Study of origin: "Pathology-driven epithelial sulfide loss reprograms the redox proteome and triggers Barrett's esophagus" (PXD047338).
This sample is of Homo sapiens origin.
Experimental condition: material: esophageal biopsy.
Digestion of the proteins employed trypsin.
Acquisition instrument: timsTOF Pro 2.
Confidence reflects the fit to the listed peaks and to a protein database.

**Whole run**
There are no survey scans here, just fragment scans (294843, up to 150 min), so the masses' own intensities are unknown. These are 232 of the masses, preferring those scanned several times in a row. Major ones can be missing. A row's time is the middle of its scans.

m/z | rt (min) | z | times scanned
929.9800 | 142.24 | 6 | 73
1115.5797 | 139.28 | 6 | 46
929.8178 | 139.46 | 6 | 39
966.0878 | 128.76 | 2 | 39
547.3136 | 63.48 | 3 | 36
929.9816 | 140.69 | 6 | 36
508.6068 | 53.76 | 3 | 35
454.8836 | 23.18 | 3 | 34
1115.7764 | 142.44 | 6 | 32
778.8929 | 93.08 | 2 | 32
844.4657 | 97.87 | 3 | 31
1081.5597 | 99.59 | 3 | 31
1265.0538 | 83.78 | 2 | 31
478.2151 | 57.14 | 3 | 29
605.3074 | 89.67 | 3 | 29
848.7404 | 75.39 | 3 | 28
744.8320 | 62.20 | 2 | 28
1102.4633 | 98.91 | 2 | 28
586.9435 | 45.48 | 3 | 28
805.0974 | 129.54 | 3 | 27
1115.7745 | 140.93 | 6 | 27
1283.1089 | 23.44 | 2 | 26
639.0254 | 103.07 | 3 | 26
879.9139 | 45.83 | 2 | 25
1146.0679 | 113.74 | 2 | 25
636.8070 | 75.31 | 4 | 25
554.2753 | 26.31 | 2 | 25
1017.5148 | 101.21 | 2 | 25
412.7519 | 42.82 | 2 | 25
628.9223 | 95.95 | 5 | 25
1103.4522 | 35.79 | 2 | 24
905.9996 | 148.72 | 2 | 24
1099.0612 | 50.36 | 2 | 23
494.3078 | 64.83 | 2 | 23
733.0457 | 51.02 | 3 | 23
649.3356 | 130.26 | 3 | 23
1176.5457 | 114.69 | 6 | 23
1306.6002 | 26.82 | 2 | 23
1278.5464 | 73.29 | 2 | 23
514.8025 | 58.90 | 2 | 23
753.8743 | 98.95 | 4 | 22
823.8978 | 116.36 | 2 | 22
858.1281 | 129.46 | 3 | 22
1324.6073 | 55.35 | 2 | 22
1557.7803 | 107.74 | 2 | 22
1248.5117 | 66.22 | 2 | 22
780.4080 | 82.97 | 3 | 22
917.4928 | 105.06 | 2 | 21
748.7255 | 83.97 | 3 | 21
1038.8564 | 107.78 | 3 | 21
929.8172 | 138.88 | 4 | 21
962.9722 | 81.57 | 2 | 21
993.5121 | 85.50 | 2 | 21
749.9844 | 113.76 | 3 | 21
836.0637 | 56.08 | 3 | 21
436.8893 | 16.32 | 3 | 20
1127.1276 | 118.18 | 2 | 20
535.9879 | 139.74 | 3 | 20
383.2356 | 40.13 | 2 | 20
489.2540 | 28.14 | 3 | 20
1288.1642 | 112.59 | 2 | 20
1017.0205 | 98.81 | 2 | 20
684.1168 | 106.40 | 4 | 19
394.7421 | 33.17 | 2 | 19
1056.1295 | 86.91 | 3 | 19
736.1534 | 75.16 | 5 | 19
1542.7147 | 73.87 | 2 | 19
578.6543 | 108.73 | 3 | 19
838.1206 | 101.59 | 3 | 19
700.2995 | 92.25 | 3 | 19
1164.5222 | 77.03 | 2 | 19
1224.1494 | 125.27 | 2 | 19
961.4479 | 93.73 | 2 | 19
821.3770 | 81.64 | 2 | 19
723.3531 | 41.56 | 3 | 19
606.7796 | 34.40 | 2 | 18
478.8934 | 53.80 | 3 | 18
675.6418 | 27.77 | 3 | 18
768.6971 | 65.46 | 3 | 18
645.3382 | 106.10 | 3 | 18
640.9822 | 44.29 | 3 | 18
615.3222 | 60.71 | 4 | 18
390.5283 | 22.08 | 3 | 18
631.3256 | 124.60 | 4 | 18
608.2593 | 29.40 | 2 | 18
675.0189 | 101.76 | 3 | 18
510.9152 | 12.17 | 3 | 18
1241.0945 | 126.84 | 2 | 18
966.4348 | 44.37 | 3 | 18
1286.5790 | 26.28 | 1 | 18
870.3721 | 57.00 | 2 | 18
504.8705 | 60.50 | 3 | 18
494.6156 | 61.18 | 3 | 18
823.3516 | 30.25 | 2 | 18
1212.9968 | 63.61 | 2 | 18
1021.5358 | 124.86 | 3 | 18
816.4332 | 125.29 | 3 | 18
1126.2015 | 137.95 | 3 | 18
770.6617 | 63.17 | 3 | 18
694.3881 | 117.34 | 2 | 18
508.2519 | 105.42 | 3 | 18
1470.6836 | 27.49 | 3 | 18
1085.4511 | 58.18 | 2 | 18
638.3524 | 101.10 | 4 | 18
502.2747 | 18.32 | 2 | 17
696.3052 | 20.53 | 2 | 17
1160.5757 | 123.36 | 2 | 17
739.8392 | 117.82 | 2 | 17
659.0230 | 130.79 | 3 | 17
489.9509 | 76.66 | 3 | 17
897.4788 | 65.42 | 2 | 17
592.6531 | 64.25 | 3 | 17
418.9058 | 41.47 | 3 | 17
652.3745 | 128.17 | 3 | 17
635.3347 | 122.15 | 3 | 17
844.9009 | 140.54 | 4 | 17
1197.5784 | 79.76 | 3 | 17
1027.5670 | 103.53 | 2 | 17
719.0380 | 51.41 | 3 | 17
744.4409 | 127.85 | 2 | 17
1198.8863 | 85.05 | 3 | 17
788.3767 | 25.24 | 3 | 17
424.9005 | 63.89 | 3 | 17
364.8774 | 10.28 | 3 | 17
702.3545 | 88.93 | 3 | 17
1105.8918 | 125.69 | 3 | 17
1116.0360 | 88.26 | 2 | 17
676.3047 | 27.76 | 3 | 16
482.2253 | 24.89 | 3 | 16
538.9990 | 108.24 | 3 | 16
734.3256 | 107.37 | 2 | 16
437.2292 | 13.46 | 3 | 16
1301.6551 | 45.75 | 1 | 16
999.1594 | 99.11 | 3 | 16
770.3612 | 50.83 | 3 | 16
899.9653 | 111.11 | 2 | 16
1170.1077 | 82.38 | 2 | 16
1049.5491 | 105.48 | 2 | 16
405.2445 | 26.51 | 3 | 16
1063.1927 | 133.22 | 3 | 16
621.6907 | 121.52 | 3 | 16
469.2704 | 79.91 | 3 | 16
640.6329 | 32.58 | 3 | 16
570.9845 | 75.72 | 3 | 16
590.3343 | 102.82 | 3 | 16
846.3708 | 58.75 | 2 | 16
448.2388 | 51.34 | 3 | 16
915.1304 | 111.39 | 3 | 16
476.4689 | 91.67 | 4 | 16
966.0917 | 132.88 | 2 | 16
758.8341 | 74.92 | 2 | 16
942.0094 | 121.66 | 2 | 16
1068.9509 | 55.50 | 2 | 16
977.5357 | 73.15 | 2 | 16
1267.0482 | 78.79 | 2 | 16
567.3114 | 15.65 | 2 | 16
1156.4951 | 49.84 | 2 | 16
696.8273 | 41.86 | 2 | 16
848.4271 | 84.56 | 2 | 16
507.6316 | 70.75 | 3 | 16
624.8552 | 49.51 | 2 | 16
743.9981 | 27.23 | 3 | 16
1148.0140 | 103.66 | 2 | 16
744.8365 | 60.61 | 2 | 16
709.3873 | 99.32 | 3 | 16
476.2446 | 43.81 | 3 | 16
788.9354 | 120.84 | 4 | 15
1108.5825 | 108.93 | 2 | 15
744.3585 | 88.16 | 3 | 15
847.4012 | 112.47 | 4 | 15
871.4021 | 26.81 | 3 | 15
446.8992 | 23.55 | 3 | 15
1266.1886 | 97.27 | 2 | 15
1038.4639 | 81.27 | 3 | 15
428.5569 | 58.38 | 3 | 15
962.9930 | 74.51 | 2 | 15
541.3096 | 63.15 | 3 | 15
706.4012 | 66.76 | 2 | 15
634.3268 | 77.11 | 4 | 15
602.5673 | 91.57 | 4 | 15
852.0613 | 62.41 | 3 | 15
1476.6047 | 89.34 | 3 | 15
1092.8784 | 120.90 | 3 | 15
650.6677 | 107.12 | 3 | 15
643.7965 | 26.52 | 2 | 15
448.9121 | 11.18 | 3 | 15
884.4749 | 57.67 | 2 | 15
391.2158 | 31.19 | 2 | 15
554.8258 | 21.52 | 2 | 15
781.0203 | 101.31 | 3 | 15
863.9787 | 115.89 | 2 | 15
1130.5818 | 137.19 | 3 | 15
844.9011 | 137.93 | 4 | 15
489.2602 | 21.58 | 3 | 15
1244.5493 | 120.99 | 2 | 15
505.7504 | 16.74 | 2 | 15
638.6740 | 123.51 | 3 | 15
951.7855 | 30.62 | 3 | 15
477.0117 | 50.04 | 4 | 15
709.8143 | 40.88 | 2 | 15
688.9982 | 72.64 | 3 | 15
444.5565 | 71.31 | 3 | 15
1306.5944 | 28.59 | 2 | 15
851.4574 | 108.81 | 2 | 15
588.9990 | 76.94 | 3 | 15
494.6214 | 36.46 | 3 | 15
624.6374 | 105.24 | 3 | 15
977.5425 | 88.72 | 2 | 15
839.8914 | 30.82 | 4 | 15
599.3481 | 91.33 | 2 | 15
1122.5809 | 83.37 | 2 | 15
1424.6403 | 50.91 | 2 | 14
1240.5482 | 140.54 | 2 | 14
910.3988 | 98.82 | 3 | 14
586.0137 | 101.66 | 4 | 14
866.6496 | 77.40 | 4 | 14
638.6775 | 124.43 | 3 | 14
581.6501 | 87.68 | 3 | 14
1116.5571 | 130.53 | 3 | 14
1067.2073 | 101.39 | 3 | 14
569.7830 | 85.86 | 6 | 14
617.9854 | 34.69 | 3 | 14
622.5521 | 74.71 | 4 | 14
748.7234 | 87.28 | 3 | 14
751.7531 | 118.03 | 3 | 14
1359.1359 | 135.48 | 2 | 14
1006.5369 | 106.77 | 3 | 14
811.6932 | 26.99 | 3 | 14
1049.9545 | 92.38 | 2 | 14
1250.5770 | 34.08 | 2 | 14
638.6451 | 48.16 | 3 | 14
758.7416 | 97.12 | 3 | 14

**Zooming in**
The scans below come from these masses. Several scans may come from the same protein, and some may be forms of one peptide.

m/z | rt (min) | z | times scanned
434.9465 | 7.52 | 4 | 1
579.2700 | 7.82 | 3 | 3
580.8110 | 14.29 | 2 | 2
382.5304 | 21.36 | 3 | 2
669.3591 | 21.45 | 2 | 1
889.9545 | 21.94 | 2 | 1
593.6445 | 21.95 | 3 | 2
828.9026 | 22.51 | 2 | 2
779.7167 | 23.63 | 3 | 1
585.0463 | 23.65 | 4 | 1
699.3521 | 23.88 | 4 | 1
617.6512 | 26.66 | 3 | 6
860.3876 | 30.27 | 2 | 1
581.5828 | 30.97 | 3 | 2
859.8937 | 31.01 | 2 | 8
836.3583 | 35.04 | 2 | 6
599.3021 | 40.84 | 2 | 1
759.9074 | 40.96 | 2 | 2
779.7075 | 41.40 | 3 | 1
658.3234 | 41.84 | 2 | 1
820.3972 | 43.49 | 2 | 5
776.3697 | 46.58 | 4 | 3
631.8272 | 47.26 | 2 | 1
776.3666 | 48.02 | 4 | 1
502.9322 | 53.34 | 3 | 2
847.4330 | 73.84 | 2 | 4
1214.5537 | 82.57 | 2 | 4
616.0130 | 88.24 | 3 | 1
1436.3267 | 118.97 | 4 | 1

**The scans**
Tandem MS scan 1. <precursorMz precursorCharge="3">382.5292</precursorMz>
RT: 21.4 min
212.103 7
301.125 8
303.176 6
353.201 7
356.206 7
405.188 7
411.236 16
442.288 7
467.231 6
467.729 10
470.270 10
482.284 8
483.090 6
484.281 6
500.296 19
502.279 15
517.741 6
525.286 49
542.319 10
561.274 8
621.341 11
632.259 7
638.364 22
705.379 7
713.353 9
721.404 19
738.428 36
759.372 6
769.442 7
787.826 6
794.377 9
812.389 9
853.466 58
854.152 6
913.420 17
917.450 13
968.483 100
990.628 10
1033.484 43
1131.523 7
Putative peptide: LDDM(+15.99)INRPR (confidence 90%)
Assignments: 542.32 -> y4 | 917.45 -> y7 | 525.29 -> y4-NH3 | 638.36 -> y5-NH3 | 853.47 -> y7-CH4SO

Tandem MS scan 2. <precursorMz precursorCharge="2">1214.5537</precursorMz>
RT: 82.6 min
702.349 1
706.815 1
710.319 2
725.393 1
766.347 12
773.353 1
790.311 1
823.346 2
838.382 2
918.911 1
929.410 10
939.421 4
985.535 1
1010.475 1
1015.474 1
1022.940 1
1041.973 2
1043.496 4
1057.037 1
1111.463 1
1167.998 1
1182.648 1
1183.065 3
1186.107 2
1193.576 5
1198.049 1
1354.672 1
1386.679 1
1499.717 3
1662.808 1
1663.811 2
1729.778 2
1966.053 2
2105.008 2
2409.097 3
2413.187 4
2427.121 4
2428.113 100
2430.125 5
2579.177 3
Putative peptide: FISGSM(+15.99)AGATAQTFIYPM(+31.99)EVMK (confidence 20%); FISGSM(+15.99)AGATAQTFIYPMEVM(+31.99)K (confidence 15%)
Assignments for the leading candidate: 766.35 -> y6 | 929.41 -> y7 | 710.32 -> b7 | 838.38 -> b9 | 939.42 -> b10 | 1010.48 -> b11 | 1499.72 -> b15 | 1662.81 -> b16 | 2428.11 -> parent | 1663.81 -> b16 isotope

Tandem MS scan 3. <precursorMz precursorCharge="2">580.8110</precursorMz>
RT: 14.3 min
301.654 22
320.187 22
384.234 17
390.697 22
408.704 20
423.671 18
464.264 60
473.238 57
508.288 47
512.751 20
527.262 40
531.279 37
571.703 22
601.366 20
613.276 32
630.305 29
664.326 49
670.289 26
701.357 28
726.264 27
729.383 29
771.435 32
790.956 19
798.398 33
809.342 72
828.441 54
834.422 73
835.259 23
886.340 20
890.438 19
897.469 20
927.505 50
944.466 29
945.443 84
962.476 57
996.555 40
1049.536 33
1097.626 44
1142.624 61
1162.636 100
Putative peptide: VVQGLHHGVSQ (confidence 99%)
Assignments: 527.26 -> y5 | 664.33 -> y6 | 834.42 -> y8 | 962.48 -> y9 | 531.28 -> y10 2+ | 771.44 -> b7 | 828.44 -> b8 | 927.51 -> b9 | 464.26 -> b9 2+ | 408.70 -> y8-H2O 2+ | 944.47 -> y9-H2O | 945.44 -> y9-NH3 | 473.24 -> y9-NH3 2+ | 996.56 -> b10-H2O

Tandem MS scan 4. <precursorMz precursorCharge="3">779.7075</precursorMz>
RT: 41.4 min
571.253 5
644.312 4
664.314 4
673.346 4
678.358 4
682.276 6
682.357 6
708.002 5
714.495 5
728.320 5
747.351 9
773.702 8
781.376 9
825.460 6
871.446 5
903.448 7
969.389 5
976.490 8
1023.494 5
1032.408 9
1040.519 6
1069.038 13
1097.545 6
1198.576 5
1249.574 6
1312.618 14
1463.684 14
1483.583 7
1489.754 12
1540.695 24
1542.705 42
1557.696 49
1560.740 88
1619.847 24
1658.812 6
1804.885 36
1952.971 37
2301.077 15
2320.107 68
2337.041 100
Putative peptide: EAGQFGQGVHHTLEQAGKEADK (confidence 60%)
Assignments: 1804.89 -> y17 | 976.49 -> y18 2+ | 1040.52 -> y19 2+ | 1069.04 -> y20 2+ | 1249.57 -> b12 | 773.70 -> parent-H2O 3+

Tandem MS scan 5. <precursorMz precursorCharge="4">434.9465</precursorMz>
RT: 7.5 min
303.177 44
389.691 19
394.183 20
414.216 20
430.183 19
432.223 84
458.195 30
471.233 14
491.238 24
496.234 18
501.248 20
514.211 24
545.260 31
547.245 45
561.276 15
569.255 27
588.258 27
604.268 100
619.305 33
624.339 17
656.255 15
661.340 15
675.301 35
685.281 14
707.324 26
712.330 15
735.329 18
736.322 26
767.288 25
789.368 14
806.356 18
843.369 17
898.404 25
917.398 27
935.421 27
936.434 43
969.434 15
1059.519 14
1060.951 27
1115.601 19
Putative peptide: FGQGAHHAAGQAGN(+0.98)EAGR (confidence 90%)
Assignments: 303.18 -> y3 | 432.22 -> y4 | 547.25 -> y5 | 604.27 -> y6 | 675.30 -> y7 | 735.33 -> b7 | 806.36 -> b8 | 414.22 -> y4-H2O | 843.37 -> y9-NH3 | 917.40 -> b10-NH3 | 394.18 -> QGAH internal

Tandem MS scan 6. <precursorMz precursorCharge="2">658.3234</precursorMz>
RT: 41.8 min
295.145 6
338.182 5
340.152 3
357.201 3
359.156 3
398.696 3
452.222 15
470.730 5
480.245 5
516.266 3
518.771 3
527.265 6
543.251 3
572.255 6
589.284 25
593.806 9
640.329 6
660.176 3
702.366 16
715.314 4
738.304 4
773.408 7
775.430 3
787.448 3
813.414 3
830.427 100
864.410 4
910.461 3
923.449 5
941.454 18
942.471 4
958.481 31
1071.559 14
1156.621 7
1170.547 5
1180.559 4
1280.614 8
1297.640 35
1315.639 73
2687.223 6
Putative peptide: EDIQGALHNYR (confidence 99%)
Assignments: 338.18 -> y2 | 452.22 -> y3 | 589.28 -> y4 | 702.37 -> y5 | 773.41 -> y6 | 830.43 -> y7 | 958.48 -> y8 | 1071.56 -> y9 | 593.81 -> y10 2+ | 543.25 -> b5 | 864.41 -> b8 | 572.26 -> y4-NH3 | 813.41 -> y7-NH3 | 941.45 -> y8-NH3 | 340.15 -> b3-H2O | 1315.64 -> parent

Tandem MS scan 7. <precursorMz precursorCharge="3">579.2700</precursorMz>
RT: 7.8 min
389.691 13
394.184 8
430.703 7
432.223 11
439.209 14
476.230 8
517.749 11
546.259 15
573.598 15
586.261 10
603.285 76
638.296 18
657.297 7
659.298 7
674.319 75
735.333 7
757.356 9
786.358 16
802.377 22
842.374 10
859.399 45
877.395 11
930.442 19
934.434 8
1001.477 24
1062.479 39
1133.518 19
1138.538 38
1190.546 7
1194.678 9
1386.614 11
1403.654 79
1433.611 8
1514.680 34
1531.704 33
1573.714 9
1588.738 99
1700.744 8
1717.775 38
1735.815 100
Against scan 5, the neutral mass is about 0.97 Da lighter. Recurring here: scan 5's b7 and y4. Moved by the same mass: that scan's y6 to 603.29, y7 to 674.32.
Putative peptide: FGQGAHHAAGQAGNEAGR (confidence 99%)
Assignments: 432.22 -> y4 | 546.26 -> y5 | 603.29 -> y6 | 674.32 -> y7 | 802.38 -> y8 | 859.40 -> y9 | 930.44 -> y10 | 1001.48 -> y11 | 1138.54 -> y12 | 638.30 -> y13 2+ | 1403.65 -> y15 | 1531.70 -> y16 | 1588.74 -> y17 | 735.33 -> b7 | 877.40 -> b9 | 439.21 -> b9 2+ | 934.43 -> b10 | 1062.48 -> b11 | 1133.52 -> b12 | 1190.55 -> b13 | 1433.61 -> b15 | 586.26 -> y6-NH3 | 657.30 -> y7-NH3 | 842.37 -> y9-NH3 | 1386.61 -> y15-NH3 | 1514.68 -> y16-NH3 | 757.36 -> y16-H2O 2+ | 786.36 -> y17-NH3 2+ | 573.60 -> parent-NH3 3+ | 394.18 -> QGAH internal

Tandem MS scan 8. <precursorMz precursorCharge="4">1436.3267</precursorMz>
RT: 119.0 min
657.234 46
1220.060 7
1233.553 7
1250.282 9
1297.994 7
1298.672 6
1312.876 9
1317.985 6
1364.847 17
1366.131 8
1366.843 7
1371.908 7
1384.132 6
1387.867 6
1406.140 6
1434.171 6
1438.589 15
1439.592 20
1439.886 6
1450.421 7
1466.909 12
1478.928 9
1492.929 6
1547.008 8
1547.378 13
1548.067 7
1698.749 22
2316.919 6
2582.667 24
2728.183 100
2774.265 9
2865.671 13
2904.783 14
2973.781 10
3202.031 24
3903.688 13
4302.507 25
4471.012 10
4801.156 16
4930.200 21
Putative peptide: no peptide assigned

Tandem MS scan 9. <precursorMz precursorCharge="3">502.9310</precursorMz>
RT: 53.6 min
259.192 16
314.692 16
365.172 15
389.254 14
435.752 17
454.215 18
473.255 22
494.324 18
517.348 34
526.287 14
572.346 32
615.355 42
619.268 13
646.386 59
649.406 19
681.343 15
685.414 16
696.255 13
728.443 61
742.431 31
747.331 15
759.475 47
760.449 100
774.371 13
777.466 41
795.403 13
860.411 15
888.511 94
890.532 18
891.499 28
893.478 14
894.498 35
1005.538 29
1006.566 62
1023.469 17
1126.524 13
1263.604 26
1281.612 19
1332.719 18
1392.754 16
Putative peptide: M(+15.99)SVDAVEIETLRK (confidence 90%)
Assignments: 517.35 -> y4 | 646.39 -> y5 | 759.48 -> y6 | 888.51 -> y7 | 619.27 -> b6 | 314.69 -> y5-H2O 2+ | 742.43 -> y6-NH3 | 435.75 -> y7-H2O 2+

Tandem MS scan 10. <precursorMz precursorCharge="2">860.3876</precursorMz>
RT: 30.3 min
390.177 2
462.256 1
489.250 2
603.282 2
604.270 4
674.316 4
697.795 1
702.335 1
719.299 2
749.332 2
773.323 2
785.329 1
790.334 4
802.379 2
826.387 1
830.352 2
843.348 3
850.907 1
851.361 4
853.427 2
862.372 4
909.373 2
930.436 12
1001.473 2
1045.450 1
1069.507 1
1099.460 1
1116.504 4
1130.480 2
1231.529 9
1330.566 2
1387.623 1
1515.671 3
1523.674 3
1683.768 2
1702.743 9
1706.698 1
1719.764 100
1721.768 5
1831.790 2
Putative peptide: FGQGVDN(+0.98)AAGQAGNEAGR (confidence 99%)
Assignments: 603.28 -> y6 | 674.32 -> y7 | 802.38 -> y8 | 930.44 -> y10 | 1001.47 -> y11 | 1116.50 -> y12 | 1231.53 -> y13 | 1387.62 -> y15 | 1515.67 -> y16 | 390.18 -> b4 | 489.25 -> b5 | 604.27 -> b6 | 719.30 -> b7 | 790.33 -> b8 | 749.33 -> y16-H2O 2+ | 1719.76 -> parent

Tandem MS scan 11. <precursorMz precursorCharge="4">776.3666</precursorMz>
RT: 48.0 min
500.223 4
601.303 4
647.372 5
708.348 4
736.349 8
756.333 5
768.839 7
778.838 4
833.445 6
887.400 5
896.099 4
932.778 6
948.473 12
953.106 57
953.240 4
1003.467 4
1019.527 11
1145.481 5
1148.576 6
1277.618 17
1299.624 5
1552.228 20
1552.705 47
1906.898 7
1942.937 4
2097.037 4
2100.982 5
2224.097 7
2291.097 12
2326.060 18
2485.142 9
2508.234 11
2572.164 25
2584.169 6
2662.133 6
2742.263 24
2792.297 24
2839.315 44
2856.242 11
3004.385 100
Putative peptide: VFNGLSNM(+15.99)GSHTGKELDKGVQGLNHGM(+15.99)DK (confidence 90%)
Assignments: 887.40 -> y8 | 1299.62 -> y12 | 1942.94 -> y18 | 2224.10 -> y21 | 2485.14 -> y23 | 2572.16 -> y24 | 2742.26 -> y26 | 2792.30 -> y27-CH4SO | 2839.32 -> y27-NH3 | 601.30 -> b6-NH3

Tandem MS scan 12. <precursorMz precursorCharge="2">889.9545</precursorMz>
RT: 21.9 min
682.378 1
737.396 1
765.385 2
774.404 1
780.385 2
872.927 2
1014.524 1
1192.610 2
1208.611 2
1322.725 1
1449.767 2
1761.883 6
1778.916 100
Putative peptide: EAEKLGHGVNNAAGQVGK (confidence 60%)
Assignments: 1014.52 -> y11 | 1208.61 -> y13 | 1449.77 -> y15 | 765.39 -> b7 | 737.40 -> a7 | 1778.92 -> parent

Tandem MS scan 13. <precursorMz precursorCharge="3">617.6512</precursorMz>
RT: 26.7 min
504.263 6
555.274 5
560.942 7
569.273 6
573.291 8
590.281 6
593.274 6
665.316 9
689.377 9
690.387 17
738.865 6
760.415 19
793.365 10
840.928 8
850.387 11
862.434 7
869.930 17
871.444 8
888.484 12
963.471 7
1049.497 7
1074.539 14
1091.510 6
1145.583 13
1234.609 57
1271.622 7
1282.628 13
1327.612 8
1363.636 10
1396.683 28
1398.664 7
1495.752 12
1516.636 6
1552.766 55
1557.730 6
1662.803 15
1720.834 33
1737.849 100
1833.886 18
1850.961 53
Putative peptide: LGQGVNHAADQAGKEVEK (confidence 99%)
Assignments: 504.26 -> y4 | 689.38 -> y6 | 760.42 -> y7 | 888.48 -> y8 | 1074.54 -> y10 | 1145.58 -> y11 | 573.29 -> y11 2+ | 1282.63 -> y12 | 1396.68 -> y13 | 1495.75 -> y14 | 1552.77 -> y15 | 840.93 -> y16 2+ | 1737.85 -> y17 | 963.47 -> b10 | 1091.51 -> b11 | 738.87 -> b15 2+ | 871.44 -> y8-NH3 | 1662.80 -> y16-H2O | 1720.83 -> y17-NH3

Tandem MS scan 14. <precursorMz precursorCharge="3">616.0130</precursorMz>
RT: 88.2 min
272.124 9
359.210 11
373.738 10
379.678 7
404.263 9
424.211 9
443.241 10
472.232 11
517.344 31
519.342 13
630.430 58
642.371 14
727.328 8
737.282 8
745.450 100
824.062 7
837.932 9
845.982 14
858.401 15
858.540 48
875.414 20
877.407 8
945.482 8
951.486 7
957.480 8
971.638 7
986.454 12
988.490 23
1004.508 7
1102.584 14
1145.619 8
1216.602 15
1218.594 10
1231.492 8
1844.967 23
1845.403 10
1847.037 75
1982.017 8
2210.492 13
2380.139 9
Putative peptide: RLM(+15.99)PVDM(+15.99)ILISLGISR (confidence 60%)
Assignments: 745.45 -> y7 | 858.54 -> y8 | 971.64 -> y9 | 875.41 -> b7 | 988.49 -> b8 | 858.40 -> b7-NH3

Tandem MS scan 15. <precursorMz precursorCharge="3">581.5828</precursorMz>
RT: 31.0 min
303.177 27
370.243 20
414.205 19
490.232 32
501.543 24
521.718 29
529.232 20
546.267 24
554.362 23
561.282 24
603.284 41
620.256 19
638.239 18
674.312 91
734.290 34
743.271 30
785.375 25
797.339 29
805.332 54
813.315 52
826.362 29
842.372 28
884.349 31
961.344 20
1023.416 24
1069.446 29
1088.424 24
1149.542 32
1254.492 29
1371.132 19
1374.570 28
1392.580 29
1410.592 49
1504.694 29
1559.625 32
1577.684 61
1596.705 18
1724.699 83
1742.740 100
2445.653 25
Putative peptide: FGQGVDNAAGQAGNEAGR with an aluminium ion in place of three protons (+23.958 Da); the site is not settled (confidence 40%)
Assignments: 303.18 -> y3 | 546.27 -> y5 | 603.28 -> y6 | 674.31 -> y7 | 1254.49 -> y13 | 1410.59 -> y15 | 813.32 -> b8 | 884.35 -> b9 | 1069.45 -> b11 | 414.21 -> y4-H2O | 529.23 -> y5-NH3 | 842.37 -> y9-NH3 | 1392.58 -> y15-H2O | 1577.68 -> y17-H2O | 1742.74 -> parent

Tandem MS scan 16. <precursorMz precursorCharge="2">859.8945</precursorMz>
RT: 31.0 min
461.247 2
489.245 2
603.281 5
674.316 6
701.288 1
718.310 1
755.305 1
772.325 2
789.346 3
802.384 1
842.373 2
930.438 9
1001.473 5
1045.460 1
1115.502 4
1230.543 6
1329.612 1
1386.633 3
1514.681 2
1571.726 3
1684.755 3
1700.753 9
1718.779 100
Compared with scan 10, the neutral mass is about 0.99 Da lighter. Recurring here: scan 10's b5, y6, y7, y8, y10 and y11. Shifted by that mass: that scan's b7 to 718.31, b8 to 789.35, y12 to 1115.50, y13 to 1230.54, y15 to 1386.63.
Putative peptide: FGQGVDNAAGQAGNEAGR (confidence 99%)
Assignments: 603.28 -> y6 | 674.32 -> y7 | 802.38 -> y8 | 930.44 -> y10 | 1001.47 -> y11 | 1115.50 -> y12 | 1230.54 -> y13 | 1329.61 -> y14 | 1386.63 -> y15 | 1514.68 -> y16 | 1571.73 -> y17 | 489.25 -> b5 | 718.31 -> b7 | 789.35 -> b8 | 1045.46 -> b11 | 701.29 -> b7-NH3 | 772.33 -> b8-NH3 | 842.37 -> b9-H2O | 461.25 -> a5 | 1718.78 -> parent

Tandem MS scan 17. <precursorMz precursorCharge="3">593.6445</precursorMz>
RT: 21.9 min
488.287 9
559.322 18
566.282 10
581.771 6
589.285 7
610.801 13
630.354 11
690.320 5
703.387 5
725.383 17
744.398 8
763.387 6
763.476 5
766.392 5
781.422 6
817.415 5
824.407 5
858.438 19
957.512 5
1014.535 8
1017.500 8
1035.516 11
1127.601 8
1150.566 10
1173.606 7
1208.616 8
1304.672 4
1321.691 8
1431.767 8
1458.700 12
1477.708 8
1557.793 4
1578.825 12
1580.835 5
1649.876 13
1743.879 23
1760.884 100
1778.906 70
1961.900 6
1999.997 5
Putative peptide: EAEKLGHGVNNAAGQVGK (confidence 99%)
Assignments: 488.29 -> y5 | 559.32 -> y6 | 630.35 -> y7 | 744.40 -> y8 | 858.44 -> y9 | 957.51 -> y10 | 1014.54 -> y11 | 1208.62 -> y13 | 1321.69 -> y14 | 1578.83 -> y16 | 1649.88 -> y17 | 1035.52 -> b10 | 610.80 -> b12 2+ | 1304.67 -> y14-NH3 | 781.42 -> y16-NH3 2+ | 1017.50 -> b10-H2O | 566.28 -> b11-H2O 2+ | 1458.70 -> b15-H2O | 1557.79 -> b16-H2O | 1778.91 -> parent

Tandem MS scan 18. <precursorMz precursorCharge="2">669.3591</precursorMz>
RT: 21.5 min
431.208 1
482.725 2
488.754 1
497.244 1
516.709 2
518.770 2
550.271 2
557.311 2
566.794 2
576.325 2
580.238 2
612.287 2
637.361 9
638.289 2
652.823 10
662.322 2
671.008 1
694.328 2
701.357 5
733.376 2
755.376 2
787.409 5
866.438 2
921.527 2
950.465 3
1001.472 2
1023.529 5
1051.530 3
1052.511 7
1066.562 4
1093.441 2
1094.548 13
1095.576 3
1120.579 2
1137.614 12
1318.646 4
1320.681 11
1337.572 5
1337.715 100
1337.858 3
Putative peptide: SISEQRPPQAPK (confidence 90%)
Assignments: 637.36 -> y6 | 921.53 -> y8 | 1137.61 -> y10 | 701.36 -> b6 | 1023.53 -> b9 | 1094.55 -> b10 | 1120.58 -> y10-NH3 | 1066.56 -> a10 | 1337.72 -> parent

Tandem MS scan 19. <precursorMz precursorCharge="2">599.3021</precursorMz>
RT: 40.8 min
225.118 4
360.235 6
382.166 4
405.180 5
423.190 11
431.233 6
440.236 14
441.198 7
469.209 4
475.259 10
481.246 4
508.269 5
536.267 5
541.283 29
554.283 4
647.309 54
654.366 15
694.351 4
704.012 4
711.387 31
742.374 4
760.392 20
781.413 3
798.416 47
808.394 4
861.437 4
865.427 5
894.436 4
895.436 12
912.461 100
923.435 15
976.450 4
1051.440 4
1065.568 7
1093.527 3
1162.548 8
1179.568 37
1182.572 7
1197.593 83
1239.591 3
Putative peptide: DGINSGITHAGR (confidence 99%)
Assignments: 440.24 -> y4 | 541.28 -> y5 | 654.37 -> y6 | 711.39 -> y7 | 798.42 -> y8 | 912.46 -> y9 | 1197.59 -> parent

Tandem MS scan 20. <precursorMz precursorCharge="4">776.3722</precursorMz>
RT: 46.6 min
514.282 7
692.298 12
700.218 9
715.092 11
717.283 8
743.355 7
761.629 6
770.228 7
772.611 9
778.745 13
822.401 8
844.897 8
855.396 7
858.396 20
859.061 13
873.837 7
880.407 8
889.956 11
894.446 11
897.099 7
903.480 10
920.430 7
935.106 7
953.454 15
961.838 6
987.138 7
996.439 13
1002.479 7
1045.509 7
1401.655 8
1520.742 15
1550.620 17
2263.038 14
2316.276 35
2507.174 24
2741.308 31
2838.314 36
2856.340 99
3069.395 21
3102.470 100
Putative peptide: VFNGLSNM(+15.99)GSHTGKELDKGVQGLNHGM(+15.99)DK (confidence 60%)
Assignments: 2856.34 -> y27 | 844.90 -> b16 2+ | 2838.31 -> y27-H2O | 3102.47 -> parent

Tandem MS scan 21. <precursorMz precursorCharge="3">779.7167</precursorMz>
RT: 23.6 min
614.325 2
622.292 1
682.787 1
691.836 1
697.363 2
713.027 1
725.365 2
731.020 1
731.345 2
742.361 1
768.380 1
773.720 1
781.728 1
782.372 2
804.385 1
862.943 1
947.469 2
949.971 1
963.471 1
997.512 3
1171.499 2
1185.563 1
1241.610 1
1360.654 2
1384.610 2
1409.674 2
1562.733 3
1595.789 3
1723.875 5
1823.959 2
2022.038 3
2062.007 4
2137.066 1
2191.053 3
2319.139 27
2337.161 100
Putative peptide: EADKAVQGFHTGVHQAGKEAEK (confidence 90%)
Assignments: 997.51 -> y9 | 1595.79 -> y15 | 1723.88 -> y16 | 947.47 -> y18 2+ | 2022.04 -> y19 | 2137.07 -> y20 | 713.03 -> y20 3+ | 614.33 -> b6 | 742.36 -> b7 | 1241.61 -> b12 | 2062.01 -> b20 | 2191.05 -> b21 | 782.37 -> b8-NH3 | 773.72 -> parent-H2O 3+ | 2337.16 -> parent

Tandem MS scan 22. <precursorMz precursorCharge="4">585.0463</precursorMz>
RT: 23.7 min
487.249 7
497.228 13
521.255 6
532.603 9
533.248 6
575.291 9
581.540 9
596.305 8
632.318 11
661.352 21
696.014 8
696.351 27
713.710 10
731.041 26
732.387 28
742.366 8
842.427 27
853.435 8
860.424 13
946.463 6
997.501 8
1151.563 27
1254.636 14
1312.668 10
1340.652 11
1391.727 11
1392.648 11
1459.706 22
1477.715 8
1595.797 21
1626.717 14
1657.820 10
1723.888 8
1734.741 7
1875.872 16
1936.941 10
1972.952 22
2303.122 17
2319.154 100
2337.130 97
The same neutral mass as scan 21, in a different charge state and at about the same time. The peaks in common include scan 21's b7, y9 and y15.
Putative peptide: EADKAVQGFHTGVHQAGKEAEK (confidence 90%)
Assignments: 661.35 -> y6 | 732.39 -> y7 | 997.50 -> y9 | 1254.64 -> y12 | 1391.73 -> y13 | 696.35 -> y13 2+ | 1595.80 -> y15 | 532.60 -> y15 3+ | 575.29 -> y16 3+ | 742.37 -> b7 | 946.46 -> b9 | 1340.65 -> b13 | 1477.72 -> b14 | 842.43 -> y8-H2O | 853.44 -> y16-H2O 2+ | 497.23 -> b5-H2O | 596.31 -> b6-H2O | 1459.71 -> b14-H2O | 1972.95 -> b19-H2O | 1312.67 -> a13

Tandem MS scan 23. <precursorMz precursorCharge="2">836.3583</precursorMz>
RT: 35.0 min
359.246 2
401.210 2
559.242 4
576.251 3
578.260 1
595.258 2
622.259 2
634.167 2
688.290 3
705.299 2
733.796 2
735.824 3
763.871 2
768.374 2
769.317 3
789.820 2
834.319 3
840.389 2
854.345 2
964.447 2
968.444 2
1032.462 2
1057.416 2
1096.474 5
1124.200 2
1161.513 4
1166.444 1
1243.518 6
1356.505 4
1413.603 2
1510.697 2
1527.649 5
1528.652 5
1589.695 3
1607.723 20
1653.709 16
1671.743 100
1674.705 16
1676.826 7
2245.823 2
Putative peptide: SGGGGLM(+15.99)EEM(+31.99)NAMLAR (confidence 25%); SGGGGLM(+15.99)EEMNAM(+31.99)LAR (confidence 15%)
Assignments for the leading candidate: 359.25 -> y3 | 1096.47 -> y9 | 1243.52 -> y10 | 622.26 -> y10 2+ | 1413.60 -> y12 | 735.82 -> y13 2+ | 1527.65 -> y14 | 576.25 -> b7 | 705.30 -> b8 | 834.32 -> b9 | 1528.65 -> y14 isotope

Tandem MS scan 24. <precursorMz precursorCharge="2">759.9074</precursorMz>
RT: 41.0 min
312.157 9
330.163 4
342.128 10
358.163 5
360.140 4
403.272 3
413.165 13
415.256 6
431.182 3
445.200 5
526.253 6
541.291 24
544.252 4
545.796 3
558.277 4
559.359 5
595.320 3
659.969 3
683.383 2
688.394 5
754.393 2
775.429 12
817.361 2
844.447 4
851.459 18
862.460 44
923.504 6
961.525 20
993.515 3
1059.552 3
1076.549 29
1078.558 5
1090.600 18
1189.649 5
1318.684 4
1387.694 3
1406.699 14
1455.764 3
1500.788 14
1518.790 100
Putative peptide: LSEIDVSSEGVKGAK (confidence 99%)
Assignments: 403.27 -> y4 | 559.36 -> y6 | 688.39 -> y7 | 775.43 -> y8 | 862.46 -> y9 | 961.53 -> y10 | 1076.55 -> y11 | 1189.65 -> y12 | 595.32 -> y12 2+ | 1318.68 -> y13 | 330.16 -> b3 | 558.28 -> b5 | 844.45 -> y9-H2O | 1059.55 -> y11-NH3 | 1387.69 -> y14-H2O | 312.16 -> b3-H2O | 1518.79 -> parent | 358.16 -> EID internal

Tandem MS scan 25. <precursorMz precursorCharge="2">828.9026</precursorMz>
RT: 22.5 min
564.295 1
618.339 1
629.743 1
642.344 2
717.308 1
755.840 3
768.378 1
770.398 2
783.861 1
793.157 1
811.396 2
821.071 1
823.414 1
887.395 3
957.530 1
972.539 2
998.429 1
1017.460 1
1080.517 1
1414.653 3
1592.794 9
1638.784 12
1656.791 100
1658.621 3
Putative peptide: ELDKGVQGLNHGM(+15.99)DK (confidence 90%)
Assignments: 717.31 -> y6 | 887.40 -> y8 | 1414.65 -> y13 | 642.34 -> b6 | 770.40 -> b7 | 755.84 -> b14 2+ | 998.43 -> y9-NH3 | 1656.79 -> parent

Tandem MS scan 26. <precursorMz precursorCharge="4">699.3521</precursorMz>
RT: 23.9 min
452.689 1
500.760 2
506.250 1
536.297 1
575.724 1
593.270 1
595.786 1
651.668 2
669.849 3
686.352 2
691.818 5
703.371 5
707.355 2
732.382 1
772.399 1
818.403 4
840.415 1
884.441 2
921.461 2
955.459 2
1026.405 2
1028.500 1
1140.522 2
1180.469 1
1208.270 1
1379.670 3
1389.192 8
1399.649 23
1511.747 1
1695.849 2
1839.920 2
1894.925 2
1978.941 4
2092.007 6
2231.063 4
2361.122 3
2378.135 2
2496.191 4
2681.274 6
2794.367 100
Putative peptide: LGQGAHHAAGQAGKELQNAHN(+0.98)GVNQASK (confidence 90%)
Assignments: 703.37 -> y7 | 818.40 -> y8 | 955.46 -> y9 | 1140.52 -> y11 | 1695.85 -> y16 | 1894.93 -> y18 | 2231.06 -> y22 | 2496.19 -> y25 | 2681.27 -> y27 | 772.40 -> b8 | 1028.50 -> b11 | 707.36 -> b15 2+ | 1839.92 -> b19 | 2092.01 -> b21 | 686.35 -> y7-NH3 | 506.25 -> b11-NH3 2+ | 2794.37 -> parent

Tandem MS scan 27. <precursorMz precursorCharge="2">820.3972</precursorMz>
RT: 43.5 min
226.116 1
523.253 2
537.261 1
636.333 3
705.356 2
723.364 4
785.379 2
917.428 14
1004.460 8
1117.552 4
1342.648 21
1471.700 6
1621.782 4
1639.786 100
Putative peptide: APEPQLSPGSDASEVR (confidence 90%)
Assignments: 917.43 -> y9 | 1004.46 -> y10 | 1117.55 -> y11 | 1342.65 -> y13 | 1471.70 -> y14 | 523.25 -> b5 | 636.33 -> b6 | 723.36 -> b7 | 705.36 -> b7-H2O | 1639.79 -> parent

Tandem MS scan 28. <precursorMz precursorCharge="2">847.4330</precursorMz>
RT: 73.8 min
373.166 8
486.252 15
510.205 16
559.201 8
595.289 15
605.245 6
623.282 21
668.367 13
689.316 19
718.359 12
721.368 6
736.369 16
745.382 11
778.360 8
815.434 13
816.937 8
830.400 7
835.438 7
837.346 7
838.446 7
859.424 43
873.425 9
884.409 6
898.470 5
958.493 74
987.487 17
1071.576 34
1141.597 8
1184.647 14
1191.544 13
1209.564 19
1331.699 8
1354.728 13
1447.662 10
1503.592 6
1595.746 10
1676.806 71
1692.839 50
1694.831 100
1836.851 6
Putative peptide: FSQM(+15.99)LIVNEELQAR (confidence 90%)
Assignments: 745.38 -> y6 | 859.42 -> y7 | 958.49 -> y8 | 1071.58 -> y9 | 1184.65 -> y10 | 1331.70 -> y11 | 510.21 -> b4 | 623.28 -> b5 | 736.37 -> b6 | 835.44 -> b7 | 721.37 -> y12-H2O 2+ | 718.36 -> b6-H2O | 595.29 -> a5 | 815.43 -> parent-CH4SO 2+

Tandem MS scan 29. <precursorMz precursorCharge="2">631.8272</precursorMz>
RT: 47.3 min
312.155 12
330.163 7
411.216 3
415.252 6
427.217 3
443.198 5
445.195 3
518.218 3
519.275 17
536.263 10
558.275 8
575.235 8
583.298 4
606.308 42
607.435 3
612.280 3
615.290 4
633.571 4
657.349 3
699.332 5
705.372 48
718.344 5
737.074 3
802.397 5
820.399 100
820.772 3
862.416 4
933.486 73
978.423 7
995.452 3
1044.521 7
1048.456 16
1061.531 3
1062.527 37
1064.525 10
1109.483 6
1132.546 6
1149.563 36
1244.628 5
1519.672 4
Compared with scan 24, the neutral mass is about 256.16 Da lighter. Recurring here: that scan's b3 and b5. Shifted by that mass: scan 24's y8 to 519.28 (y5 here), y9 to 606.31 (y6 here), y10 to 705.37 (y7 here), y11 to 820.40 (y8 here), y12 to 933.49 (y9 here).
Putative peptide: LSEIDVSSEGVK (confidence 99%)
Assignments: 519.28 -> y5 | 606.31 -> y6 | 705.37 -> y7 | 820.40 -> y8 | 933.49 -> y9 | 1062.53 -> y10 | 1149.56 -> y11 | 330.16 -> b3 | 558.28 -> b5 | 657.35 -> b6 | 802.40 -> y8-H2O | 1044.52 -> y10-H2O | 1132.55 -> y11-NH3 | 312.16 -> b3-H2O

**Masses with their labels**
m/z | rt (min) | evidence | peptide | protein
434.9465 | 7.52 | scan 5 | FGQGAHHAAGQAGN(+0.98)EAGR | SBSN
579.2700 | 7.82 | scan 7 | FGQGAHHAAGQAGNEAGR | SBSN
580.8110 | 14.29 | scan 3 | VVQGLHHGVSQ | SBSN
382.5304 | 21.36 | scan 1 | LDDM(+15.99)INRPR | USP9X (or a close relative)
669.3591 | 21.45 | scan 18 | SISEQRPPQAPK | NHSL3
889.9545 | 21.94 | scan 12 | EAEKLGHGVNNAAGQVGK (uncertain) | SBSN, if the peptide is right
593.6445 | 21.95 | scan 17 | EAEKLGHGVNNAAGQVGK | SBSN
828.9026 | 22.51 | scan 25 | ELDKGVQGLNHGM(+15.99)DK | SBSN
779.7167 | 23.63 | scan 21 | EADKAVQGFHTGVHQAGKEAEK | SBSN
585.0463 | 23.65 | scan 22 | EADKAVQGFHTGVHQAGKEAEK | SBSN
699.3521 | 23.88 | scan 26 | LGQGAHHAAGQAGKELQNAHN(+0.98)GVNQASK | SBSN
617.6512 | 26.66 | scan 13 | LGQGVNHAADQAGKEVEK | SBSN
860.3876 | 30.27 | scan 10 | FGQGVDN(+0.98)AAGQAGNEAGR | SBSN
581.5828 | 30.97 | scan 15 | FGQGVDNAAGQAGNEAGR + an aluminium ion in place of three protons (+23.958 Da) (site open) (only a guess) | SBSN, if the peptide is right
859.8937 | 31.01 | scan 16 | FGQGVDNAAGQAGNEAGR | SBSN
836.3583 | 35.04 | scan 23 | SGGGGLM(+15.99)EEM(+31.99)NAMLAR (only a guess) | VASP, if the peptide is right
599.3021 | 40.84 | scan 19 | DGINSGITHAGR | SBSN
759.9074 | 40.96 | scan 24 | LSEIDVSSEGVKGAK | EFHD2
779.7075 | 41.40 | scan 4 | EAGQFGQGVHHTLEQAGKEADK (uncertain) | SBSN, if the peptide is right
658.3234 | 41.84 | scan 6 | EDIQGALHNYR | EPS8L1
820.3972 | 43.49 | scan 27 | APEPQLSPGSDASEVR | EPS8L1
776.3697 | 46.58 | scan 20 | VFNGLSNM(+15.99)GSHTGKELDKGVQGLNHGM(+15.99)DK (uncertain) | SBSN, if the peptide is right
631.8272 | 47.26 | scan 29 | LSEIDVSSEGVK | EFHD2
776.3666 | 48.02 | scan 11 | VFNGLSNM(+15.99)GSHTGKELDKGVQGLNHGM(+15.99)DK | SBSN
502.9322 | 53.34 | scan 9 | M(+15.99)SVDAVEIETLRK | GTF2I
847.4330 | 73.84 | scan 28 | FSQM(+15.99)LIVNEELQAR | EPS8L1
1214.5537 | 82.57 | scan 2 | FISGSM(+15.99)AGATAQTFIYPM(+31.99)EVMK (only a guess) | SLC25A24, if the peptide is right
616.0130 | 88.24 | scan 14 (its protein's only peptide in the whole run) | RLM(+15.99)PVDM(+15.99)ILISLGISR (uncertain) | TAS2R16, if the peptide is right (rests on one peptide)
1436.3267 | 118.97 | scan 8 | unknown | -

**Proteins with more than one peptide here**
- Scans 3, 5, 7, 10, 11, 13, 16, 17, 19, 21, 22, 25 and 26: 10 peptides of Suprabasin (SBSN, Q6UWP8). These scans cover residues 52-63, 68-96, 111-128, 152-169, 242-259, 404-414 and 472-539 of its 590 residues. Scans 4, 12, 15 and 20 may belong here too.
- Scans 6, 27 and 28: 3 peptides of Epidermal growth factor receptor kinase substrate 8-like protein 1 (EPS8L1, Q8TE68). These scans cover residues 149-159, 595-608 and 625-640 of its 723 residues.
- Scans 24 and 29: 2 peptides of EF-hand domain-containing protein D2 (EFHD2, Q96C19). These scans cover residues 177-191 of its 240 residues.